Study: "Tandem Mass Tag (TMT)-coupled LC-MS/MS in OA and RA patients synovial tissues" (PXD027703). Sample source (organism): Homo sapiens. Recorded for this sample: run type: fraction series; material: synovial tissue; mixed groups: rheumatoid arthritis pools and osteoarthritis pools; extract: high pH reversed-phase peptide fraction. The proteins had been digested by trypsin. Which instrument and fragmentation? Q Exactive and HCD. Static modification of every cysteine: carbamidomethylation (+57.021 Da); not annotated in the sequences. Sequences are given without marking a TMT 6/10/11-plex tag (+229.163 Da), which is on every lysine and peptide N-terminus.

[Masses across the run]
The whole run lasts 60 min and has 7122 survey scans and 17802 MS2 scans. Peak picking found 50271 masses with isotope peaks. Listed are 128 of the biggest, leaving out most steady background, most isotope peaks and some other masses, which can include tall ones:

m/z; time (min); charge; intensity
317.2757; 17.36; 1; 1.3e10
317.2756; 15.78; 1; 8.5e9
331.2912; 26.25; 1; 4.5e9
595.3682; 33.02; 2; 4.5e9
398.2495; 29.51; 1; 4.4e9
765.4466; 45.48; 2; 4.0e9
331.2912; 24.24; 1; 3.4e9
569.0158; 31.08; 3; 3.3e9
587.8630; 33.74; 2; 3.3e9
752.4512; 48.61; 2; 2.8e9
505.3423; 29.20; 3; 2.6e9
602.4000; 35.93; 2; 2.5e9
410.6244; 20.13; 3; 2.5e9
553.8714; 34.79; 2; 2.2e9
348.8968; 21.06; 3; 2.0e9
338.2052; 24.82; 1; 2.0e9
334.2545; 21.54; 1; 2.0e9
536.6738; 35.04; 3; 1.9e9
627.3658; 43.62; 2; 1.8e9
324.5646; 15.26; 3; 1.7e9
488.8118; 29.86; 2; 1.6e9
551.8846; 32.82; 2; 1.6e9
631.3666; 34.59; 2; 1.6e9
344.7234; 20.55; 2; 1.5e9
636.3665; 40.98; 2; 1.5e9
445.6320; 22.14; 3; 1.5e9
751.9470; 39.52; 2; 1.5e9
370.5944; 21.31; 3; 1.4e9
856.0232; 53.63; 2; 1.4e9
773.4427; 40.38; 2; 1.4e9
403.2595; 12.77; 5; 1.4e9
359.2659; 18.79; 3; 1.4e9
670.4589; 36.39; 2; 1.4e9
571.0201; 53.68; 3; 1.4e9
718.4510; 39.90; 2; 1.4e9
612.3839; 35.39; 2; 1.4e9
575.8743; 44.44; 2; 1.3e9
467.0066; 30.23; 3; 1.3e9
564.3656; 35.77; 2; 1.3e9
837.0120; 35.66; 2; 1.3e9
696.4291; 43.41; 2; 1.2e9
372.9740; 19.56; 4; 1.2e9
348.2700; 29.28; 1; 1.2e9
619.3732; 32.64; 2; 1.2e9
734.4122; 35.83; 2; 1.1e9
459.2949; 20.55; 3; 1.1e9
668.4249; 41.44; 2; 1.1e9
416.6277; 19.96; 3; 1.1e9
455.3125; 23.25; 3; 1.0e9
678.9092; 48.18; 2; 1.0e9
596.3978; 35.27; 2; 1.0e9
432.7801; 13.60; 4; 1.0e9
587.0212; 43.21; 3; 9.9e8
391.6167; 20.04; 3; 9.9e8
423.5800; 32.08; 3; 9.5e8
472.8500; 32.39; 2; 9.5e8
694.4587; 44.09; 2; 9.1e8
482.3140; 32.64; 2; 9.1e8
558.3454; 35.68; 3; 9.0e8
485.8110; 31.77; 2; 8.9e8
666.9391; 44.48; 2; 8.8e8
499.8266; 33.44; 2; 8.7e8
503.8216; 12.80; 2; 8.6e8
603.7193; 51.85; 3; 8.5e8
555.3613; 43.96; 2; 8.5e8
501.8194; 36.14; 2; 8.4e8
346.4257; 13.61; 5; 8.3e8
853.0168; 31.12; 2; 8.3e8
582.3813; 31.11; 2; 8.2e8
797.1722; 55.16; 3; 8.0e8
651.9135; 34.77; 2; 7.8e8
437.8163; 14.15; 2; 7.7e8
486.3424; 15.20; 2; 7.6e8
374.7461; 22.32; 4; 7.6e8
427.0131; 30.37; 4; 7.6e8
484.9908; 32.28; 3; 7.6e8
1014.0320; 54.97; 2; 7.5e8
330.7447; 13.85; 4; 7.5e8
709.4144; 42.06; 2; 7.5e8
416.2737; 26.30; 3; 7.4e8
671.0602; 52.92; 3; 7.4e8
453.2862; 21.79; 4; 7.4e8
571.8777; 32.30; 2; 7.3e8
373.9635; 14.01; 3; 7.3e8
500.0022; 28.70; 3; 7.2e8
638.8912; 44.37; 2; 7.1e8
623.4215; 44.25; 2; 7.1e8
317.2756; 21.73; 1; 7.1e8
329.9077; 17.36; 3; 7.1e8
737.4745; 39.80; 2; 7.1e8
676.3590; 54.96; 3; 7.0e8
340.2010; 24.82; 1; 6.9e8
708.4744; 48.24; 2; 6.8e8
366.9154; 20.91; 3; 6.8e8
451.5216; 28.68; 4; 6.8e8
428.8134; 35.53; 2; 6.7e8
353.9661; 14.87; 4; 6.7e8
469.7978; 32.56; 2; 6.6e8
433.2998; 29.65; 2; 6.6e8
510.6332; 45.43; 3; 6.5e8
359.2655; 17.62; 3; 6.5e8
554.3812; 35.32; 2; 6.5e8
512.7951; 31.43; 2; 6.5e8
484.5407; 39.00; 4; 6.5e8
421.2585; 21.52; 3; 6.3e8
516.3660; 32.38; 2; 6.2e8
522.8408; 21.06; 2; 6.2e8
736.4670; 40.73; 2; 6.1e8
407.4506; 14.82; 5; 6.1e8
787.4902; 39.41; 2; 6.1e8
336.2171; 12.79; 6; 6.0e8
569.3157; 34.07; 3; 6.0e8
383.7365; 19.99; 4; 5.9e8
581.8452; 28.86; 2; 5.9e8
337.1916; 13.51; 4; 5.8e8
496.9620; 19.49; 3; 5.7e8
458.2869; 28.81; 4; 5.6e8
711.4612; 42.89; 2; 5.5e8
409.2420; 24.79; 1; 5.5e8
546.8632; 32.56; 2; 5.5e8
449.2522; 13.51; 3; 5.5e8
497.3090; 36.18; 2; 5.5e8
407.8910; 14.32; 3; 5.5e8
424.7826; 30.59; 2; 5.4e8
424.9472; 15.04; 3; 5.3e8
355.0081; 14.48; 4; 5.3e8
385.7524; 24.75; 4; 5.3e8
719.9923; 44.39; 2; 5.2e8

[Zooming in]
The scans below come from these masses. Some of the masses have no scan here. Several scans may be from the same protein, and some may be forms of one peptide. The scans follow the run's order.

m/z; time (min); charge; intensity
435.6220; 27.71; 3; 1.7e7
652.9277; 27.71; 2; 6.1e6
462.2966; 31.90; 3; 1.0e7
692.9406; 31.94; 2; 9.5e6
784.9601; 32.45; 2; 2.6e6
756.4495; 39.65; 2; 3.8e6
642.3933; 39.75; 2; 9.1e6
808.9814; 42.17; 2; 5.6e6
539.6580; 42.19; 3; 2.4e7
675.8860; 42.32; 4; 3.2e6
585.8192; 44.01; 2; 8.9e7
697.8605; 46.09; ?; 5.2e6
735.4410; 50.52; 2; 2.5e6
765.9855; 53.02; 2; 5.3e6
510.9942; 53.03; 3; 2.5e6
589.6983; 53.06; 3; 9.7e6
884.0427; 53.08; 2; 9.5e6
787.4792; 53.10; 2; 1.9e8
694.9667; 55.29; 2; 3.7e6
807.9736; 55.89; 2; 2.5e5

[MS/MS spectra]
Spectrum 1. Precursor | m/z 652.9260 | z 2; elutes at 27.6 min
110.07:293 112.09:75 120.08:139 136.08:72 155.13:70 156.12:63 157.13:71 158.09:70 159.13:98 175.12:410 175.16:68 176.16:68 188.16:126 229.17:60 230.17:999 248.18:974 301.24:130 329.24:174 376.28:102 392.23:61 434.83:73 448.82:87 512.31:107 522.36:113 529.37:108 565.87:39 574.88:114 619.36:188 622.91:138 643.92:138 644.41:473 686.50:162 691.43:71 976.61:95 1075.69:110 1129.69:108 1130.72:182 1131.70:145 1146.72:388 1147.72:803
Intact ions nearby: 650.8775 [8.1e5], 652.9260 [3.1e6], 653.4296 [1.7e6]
Plausible peptides:
1. VKPIFSR [0.95]
Matched peaks:
- y1, 175.12
- y5, 619.36
- y6, 976.61
- b1, 329.24
- b2, 686.50
- b4++, 448.82
- b5++, 522.36
- b6, 1130.72
- b6++, 565.87
- y1-NH3, 158.09
- a1, 301.24
- precursor-H2O++, 643.92
- precursor-NH3++, 644.41
- imm R-NH3, 112.09
- imm F, 120.08
- intact tag, 230.17

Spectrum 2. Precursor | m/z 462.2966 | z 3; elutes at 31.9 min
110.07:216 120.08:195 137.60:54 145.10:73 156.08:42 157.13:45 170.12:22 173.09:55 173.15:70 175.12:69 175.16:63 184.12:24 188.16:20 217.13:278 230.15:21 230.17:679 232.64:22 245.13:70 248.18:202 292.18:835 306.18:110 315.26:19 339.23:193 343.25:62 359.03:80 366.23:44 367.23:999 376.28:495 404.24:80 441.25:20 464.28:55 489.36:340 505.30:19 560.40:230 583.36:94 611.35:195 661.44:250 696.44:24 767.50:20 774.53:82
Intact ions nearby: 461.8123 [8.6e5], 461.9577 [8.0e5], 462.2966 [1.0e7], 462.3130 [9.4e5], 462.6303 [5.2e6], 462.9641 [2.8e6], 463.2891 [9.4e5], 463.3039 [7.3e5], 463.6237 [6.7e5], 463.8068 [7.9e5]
Plausible peptides:
1. HPFLTALK [0.99]
Matched peaks:
- y1, 376.28
- y2, 489.36
- y3, 560.40
- y4, 661.44
- y5, 774.53
- b1, 367.23
- b1++, 184.12
- b2, 464.28
- b2++, 232.64
- b3, 611.35
- b3++, 306.18
- b7++, 505.30
- b5-H2O++, 404.24
- a1, 339.23
- a3, 583.36
- internal-TA-CO, 145.10
- internal-TA, 173.09
- internal-PF-CO, 217.13
- internal-PF, 245.13
- imm H, 110.07
- imm F, 120.08
- intact tag, 230.17

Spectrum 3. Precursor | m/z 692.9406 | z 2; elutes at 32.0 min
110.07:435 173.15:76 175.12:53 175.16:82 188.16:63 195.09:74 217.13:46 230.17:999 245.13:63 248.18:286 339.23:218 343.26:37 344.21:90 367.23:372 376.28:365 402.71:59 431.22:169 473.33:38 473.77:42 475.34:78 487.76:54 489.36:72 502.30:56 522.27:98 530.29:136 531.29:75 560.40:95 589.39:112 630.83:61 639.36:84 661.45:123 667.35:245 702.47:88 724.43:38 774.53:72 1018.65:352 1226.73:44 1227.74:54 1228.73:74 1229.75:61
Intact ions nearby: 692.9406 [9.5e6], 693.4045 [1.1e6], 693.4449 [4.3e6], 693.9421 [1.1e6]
The same neutral mass as scan 2, at another charge and at about the same time. The peaks in common include that scan's b1, y1, y2, y3, y4 and y5.
Plausible peptides:
1. HPFLTALK [0.99]
Matched peaks:
- y1, 376.28
- y2, 489.36
- y3, 560.40
- y4, 661.45
- y5, 774.53
- y7, 1018.65
- b1, 367.23
- b4, 724.43
- a1, 339.23
- internal-PFLTA, 530.29
- imm H, 110.07
- intact tag, 230.17

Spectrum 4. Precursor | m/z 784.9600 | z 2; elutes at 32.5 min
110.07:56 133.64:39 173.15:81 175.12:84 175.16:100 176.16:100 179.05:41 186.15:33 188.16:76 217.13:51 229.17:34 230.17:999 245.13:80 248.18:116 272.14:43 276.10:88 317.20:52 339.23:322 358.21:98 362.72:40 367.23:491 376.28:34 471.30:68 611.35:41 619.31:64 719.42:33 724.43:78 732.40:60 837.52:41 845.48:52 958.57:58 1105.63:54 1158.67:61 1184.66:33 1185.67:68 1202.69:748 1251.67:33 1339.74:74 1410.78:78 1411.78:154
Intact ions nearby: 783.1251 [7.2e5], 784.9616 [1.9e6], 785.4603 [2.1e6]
Plausible peptides:
1. HPFLLLGTTANR [0.99]
Matched peaks:
- y1, 175.12
- y6, 619.31
- y7, 732.40
- y8, 845.48
- y9, 958.57
- y10, 1105.63
- y11, 1202.69
- b1, 367.23
- b3, 611.35
- b4, 724.43
- b5, 837.52
- y2-NH3, 272.14
- y11-NH3, 1185.67
- a1, 339.23
- internal-PF-CO, 217.13
- internal-PF, 245.13
- internal-PFL, 358.21
- internal-PFLL, 471.30
- imm H, 110.07
- intact tag, 230.17

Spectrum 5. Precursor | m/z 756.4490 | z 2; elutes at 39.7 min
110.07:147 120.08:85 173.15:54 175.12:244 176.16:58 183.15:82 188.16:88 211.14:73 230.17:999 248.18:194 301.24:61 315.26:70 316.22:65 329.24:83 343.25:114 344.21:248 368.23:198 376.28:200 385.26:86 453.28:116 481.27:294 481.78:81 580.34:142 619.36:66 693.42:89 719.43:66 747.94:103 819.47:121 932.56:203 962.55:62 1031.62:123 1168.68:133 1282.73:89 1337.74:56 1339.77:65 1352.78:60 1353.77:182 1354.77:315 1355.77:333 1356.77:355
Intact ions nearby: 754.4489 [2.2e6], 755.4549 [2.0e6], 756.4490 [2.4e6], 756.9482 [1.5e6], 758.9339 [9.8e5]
Plausible peptides:
1. NHVLSLSFPIR [0.99]
Matched peaks:
- y1, 175.12
- y3, 385.26
- y5, 619.36
- y7, 819.47
- y8, 932.56
- y9, 1031.62
- y10, 1168.68
- b1, 344.21
- b2, 481.27
- b3, 580.34
- b4, 693.42
- y3-NH3, 368.23
- b7-H2O++, 481.78
- a1, 316.22
- a2, 453.28
- precursor-NH3++, 747.94
- internal-PI-CO, 183.15
- internal-PI, 211.14
- imm H, 110.07
- imm F, 120.08
- intact tag, 230.17

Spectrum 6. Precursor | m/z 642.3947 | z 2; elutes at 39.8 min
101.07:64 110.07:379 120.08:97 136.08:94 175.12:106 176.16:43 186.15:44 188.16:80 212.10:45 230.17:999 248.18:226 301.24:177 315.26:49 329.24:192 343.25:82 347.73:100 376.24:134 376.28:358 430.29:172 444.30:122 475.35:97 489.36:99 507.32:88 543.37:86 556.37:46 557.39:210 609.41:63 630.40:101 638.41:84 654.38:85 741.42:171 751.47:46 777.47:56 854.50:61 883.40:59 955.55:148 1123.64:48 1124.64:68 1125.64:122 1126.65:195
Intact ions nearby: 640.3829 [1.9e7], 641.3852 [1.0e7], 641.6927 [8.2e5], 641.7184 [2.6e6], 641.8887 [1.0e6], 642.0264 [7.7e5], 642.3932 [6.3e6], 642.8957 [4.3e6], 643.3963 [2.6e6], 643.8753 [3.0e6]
Plausible peptides:
1. VTISFMK [0.99]
Matched peaks:
- y1, 376.28
- y2, 507.32
- y3, 654.38
- y4, 741.42
- y5, 854.50
- y6, 955.55
- b1, 329.24
- b2, 430.29
- b3, 543.37
- b4, 630.40
- b5, 777.47
- a1, 301.24
- imm F, 120.08
- intact tag, 230.17

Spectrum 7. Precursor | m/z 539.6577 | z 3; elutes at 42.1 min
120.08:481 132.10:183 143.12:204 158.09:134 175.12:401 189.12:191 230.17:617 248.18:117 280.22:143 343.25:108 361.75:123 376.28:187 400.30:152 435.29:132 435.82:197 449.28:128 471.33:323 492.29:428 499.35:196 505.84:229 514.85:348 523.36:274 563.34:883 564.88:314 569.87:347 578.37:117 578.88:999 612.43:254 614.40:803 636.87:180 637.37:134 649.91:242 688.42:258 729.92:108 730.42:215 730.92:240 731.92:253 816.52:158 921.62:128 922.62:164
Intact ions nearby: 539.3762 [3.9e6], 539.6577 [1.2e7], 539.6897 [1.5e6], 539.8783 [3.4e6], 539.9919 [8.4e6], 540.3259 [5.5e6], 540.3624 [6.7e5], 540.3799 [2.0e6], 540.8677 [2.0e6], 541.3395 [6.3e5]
Plausible peptides:
1. KYFIDFVAR [0.98]
Matched peaks:
- y1, 175.12
- y4, 492.29
- b3++, 449.28
- b5++, 563.34
- b6++, 636.87
- y1-NH3, 158.09
- imm F, 120.08
- intact tag, 230.17

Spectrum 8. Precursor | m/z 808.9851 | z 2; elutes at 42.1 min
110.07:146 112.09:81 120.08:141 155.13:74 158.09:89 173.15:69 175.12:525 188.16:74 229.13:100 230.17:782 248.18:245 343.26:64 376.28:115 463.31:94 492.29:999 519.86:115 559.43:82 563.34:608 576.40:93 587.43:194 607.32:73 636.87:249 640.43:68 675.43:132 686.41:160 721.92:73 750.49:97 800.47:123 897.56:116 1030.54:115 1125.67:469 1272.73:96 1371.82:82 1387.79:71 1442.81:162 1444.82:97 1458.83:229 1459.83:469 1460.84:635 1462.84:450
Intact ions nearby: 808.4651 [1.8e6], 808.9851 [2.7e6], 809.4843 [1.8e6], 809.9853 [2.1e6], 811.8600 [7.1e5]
Same neutral mass as scan 7, at another charge and at about the same time. The peaks in common include that scan's b5++, b6++, y1 and y4.
Plausible peptides:
1. KYFIDFVAR [0.99]
Matched peaks:
- y1, 175.12
- y4, 492.29
- y5, 607.32
- y8, 1030.54
- b1, 587.43
- b2, 750.49
- b3, 897.56
- b5, 1125.67
- b5++, 563.34
- b6++, 636.87
- b7, 1371.82
- b7++, 686.41
- b8++, 721.92
- y1-NH3, 158.09
- y2-NH3, 229.13
- a1, 559.43
- precursor-NH3++, 800.47
- imm R-NH3, 112.09
- imm F, 120.08
- intact tag, 230.17

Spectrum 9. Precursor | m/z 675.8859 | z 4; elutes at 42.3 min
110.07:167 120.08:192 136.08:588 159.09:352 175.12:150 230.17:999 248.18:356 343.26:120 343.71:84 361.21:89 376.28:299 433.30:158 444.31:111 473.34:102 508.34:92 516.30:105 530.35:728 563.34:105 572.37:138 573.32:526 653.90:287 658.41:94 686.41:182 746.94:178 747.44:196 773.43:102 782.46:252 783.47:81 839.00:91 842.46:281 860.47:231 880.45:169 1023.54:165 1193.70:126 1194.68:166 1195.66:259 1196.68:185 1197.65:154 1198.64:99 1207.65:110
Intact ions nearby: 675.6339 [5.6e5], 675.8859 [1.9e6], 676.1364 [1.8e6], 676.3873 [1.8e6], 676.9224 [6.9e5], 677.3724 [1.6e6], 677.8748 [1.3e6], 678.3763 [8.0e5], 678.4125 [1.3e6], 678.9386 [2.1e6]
Plausible peptides:
1. ASQGISSYLAWYQQKPGK selected as M+1 [0.99]
Matched peaks:
- y1, 376.28
- y2, 433.30
- y3, 530.35
- y4++, 444.31
- y5++, 508.34
- y6++, 572.37
- y7++, 653.90
- y8++, 746.94
- y9++, 782.46
- y10++, 839.00
- b3, 516.30
- b4, 573.32
- b5, 686.41
- b6, 773.43
- b7, 860.47
- b8, 1023.54
- b10, 1207.65
- b7-H2O, 842.46
- a5, 658.41
- imm Y, 136.08
- imm W, 159.09
- intact tag, 230.17
- y8++ 13C, 747.44

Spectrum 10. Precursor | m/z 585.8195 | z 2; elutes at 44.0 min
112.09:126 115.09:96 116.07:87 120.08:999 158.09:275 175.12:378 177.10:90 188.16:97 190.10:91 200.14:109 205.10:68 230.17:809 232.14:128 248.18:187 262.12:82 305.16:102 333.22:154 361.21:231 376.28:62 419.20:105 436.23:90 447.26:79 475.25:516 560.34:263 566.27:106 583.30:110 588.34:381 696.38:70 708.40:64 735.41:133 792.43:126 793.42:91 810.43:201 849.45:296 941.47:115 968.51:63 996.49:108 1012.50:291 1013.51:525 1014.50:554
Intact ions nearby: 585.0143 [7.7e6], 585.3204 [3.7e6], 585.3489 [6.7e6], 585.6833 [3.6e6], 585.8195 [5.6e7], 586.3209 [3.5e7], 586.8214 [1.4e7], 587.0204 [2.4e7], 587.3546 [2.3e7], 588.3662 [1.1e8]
Plausible peptides:
1. MNIFGGFR [0.99]
Matched peaks:
- y1, 175.12
- y4, 436.23
- y5, 583.30
- y6, 696.38
- y7, 810.43
- b1, 361.21
- b2, 475.25
- b3, 588.34
- b4, 735.41
- b5, 792.43
- b6, 849.45
- y1-NH3, 158.09
- y2-NH3, 305.16
- y4-NH3, 419.20
- y5-NH3, 566.27
- a1, 333.22
- a2, 447.26
- a3, 560.34
- internal-FG-CO, 177.10
- internal-FG, 205.10
- internal-FGG, 262.12
- imm R-NH3, 112.09
- imm F, 120.08
- intact tag, 230.17

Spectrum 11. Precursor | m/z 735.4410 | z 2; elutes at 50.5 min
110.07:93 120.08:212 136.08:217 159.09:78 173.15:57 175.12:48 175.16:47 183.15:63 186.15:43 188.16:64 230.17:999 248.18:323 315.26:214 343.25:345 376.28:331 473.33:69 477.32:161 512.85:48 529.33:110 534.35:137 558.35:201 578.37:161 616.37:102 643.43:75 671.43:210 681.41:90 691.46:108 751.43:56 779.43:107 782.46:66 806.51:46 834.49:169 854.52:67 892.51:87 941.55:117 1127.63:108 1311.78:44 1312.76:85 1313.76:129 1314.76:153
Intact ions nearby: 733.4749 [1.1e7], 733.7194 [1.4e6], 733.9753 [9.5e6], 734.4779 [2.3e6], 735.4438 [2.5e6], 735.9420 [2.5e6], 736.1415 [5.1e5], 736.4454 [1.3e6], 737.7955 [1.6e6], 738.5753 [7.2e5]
Plausible peptides:
1. LWSYLTTK [0.99]
Matched peaks:
- y1, 376.28
- y2, 477.32
- y3, 578.37
- y4, 691.46
- y5, 854.52
- y6, 941.55
- y7, 1127.63
- b1, 343.25
- b2, 529.33
- b3, 616.37
- b4, 779.43
- b5, 892.51
- a1, 315.26
- a4, 751.43
- imm Y, 136.08
- imm W, 159.09
- intact tag, 230.17

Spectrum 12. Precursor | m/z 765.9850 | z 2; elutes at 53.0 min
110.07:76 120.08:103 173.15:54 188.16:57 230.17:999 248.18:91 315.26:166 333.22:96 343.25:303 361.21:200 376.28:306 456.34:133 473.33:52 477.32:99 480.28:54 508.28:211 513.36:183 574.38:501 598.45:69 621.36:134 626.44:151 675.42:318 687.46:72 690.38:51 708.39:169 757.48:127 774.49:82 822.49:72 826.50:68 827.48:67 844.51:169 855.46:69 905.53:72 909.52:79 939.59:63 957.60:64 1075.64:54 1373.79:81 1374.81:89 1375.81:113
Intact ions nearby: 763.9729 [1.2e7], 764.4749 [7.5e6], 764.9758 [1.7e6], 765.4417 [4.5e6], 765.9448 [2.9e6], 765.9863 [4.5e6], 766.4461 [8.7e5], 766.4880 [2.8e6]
Plausible peptides:
1. LLGLMSLPTK [0.90]
Matched peaks:
- y1, 376.28
- y2, 477.32
- y3, 574.38
- y4, 687.46
- y5, 774.49
- y6, 905.53
- y8, 1075.64
- b1, 343.25
- b2, 456.34
- b3, 513.36
- b4, 626.44
- b5, 757.48
- b6, 844.51
- b7, 957.60
- b6-H2O, 826.50
- b7-H2O, 939.59
- a1, 315.26
- a4, 598.45
- intact tag, 230.17

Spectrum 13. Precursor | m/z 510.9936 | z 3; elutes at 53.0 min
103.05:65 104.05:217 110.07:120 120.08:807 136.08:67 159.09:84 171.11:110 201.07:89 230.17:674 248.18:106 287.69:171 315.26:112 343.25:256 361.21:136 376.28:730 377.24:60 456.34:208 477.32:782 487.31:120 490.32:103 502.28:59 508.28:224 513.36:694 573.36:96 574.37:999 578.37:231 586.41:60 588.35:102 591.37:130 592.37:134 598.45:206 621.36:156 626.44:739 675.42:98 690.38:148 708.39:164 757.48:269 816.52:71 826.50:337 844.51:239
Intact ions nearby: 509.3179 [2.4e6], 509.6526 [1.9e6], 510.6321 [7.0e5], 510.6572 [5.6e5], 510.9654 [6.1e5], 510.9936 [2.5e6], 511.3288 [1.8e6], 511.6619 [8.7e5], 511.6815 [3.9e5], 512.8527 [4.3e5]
The same neutral mass as scan 12, in a different charge state and at about the same time. The peaks in common include that scan's b2, b3, b4, b5, b6, y1, y2 and y3.
Plausible peptides:
1. LLGLMSLPTK [0.99]
Matched peaks:
- y1, 376.28
- y2, 477.32
- y3, 574.37
- y3++, 287.69
- b1, 343.25
- b2, 456.34
- b3, 513.36
- b4, 626.44
- b5, 757.48
- b6, 844.51
- b6-H2O, 826.50
- a1, 315.26
- a4, 598.45
- a6, 816.52
- internal-LG, 171.11
- imm M, 104.05
- intact tag, 230.17

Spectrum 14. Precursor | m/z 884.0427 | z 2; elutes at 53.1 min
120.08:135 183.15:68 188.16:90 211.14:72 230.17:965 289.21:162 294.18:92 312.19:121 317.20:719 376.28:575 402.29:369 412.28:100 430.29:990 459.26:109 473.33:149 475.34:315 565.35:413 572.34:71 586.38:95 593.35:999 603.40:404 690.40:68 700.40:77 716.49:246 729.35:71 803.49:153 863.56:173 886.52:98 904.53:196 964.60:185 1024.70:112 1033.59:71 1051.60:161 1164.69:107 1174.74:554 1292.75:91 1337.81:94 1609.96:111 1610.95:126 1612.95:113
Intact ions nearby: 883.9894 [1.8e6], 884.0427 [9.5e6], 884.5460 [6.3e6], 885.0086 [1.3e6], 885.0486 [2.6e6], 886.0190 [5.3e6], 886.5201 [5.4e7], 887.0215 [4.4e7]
Plausible peptides:
1. SLYPLTFIQVK [0.99]
Matched peaks:
- y1, 376.28
- y2, 475.34
- y3, 603.40
- y4, 716.49
- y5, 863.56
- y6, 964.60
- y8, 1174.74
- y9, 1337.81
- b1, 317.20
- b2, 430.29
- b3, 593.35
- b4, 690.40
- b5, 803.49
- b6, 904.53
- b7, 1051.60
- b8, 1164.69
- b9, 1292.75
- y3-NH3, 586.38
- b2-H2O, 412.28
- b6-H2O, 886.52
- b7-H2O, 1033.59
- a1, 289.21
- a2, 402.29
- a3, 565.35
- internal-PL-CO, 183.15
- internal-PL, 211.14
- internal-PLT-H2O, 294.18
- internal-PLT, 312.19
- internal-PLTF, 459.26
- internal-PLTFI, 572.34
- internal-PLTFIQ, 700.40
- imm F, 120.08
- intact tag, 230.17

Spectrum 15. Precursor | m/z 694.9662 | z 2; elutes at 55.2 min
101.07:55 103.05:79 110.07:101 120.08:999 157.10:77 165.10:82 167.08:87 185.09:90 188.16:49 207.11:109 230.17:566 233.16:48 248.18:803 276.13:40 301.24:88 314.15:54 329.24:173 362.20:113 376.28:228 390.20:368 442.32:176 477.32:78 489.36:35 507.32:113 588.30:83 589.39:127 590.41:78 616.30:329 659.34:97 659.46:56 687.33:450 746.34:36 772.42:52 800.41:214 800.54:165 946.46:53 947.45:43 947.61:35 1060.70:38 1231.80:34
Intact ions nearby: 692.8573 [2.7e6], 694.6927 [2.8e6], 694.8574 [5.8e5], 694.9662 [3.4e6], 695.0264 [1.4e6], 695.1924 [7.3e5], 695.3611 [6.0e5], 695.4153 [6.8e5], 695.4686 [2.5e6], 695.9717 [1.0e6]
Plausible peptides:
1. VLFPLLTK [0.99]
Matched peaks:
- y1, 376.28
- y2, 477.32
- y3, 590.41
- y5, 800.54
- y6, 947.61
- y7, 1060.70
- b1, 329.24
- b2, 442.32
- b3, 589.39
- a1, 301.24
- imm F, 120.08
- intact tag, 230.17

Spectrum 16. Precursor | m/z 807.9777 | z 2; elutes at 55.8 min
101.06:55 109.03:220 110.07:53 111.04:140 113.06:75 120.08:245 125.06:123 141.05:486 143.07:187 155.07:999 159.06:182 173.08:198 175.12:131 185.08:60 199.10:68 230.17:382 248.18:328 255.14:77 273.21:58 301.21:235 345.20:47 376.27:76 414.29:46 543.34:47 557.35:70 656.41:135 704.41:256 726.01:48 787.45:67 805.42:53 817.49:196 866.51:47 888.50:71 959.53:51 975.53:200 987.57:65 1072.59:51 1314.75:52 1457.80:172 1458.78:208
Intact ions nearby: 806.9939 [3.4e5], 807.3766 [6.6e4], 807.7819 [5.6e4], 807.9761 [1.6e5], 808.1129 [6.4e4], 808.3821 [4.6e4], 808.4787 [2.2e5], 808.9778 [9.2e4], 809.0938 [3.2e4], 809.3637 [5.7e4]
Plausible peptides:
1. ALELMTVLVGSPR [0.99]
Matched peaks:
- y1, 175.12
- y9, 959.53
- y12, 1314.75
- b1, 301.21
- b2, 414.29
- b3, 543.34
- b4, 656.41
- b5, 787.45
- b6, 888.50
- b7, 987.57
- y2-NH3, 255.14
- a1, 273.21
- intact tag, 230.17

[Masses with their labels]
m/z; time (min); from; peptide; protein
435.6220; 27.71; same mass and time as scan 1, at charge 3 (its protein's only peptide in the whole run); VKPIFSR; NDUFA6 (rests on one peptide)
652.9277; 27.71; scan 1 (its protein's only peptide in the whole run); VKPIFSR; NDUFA6 (rests on one peptide)
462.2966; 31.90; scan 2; HPFLTALK; AKT2 (or a close relative)
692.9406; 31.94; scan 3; HPFLTALK; AKT2 (or a close relative)
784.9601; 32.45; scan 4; HPFLLLGTTANR; GMPPA
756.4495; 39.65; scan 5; NHVLSLSFPIR; GLUD1 (or a close relative)
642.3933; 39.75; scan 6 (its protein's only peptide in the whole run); VTISFMK; PPP5C (rests on one peptide)
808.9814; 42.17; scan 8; KYFIDFVAR; KNG1
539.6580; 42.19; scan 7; KYFIDFVAR; KNG1
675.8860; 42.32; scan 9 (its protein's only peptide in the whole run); ASQGISSYLAWYQQKPGK selected as M+1; IGKV1-8 (or a close relative) (rests on one peptide)
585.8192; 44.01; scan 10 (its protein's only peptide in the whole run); MNIFGGFR; SLC25A24 (rests on one peptide)
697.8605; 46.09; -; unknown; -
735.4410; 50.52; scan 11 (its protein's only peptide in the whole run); LWSYLTTK; ITIH5 (rests on one peptide)
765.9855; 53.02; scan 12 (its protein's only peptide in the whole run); LLGLMSLPTK; RBSN (rests on one peptide)
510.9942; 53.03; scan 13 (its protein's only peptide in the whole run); LLGLMSLPTK; RBSN (rests on one peptide)
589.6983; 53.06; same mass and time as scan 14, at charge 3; SLYPLTFIQVK; GLB1
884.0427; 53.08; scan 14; SLYPLTFIQVK; GLB1
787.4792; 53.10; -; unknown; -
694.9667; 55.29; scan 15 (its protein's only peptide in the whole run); VLFPLLTK; GBF1 (rests on one peptide)
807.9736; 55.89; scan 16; ALELMTVLVGSPR; GALK1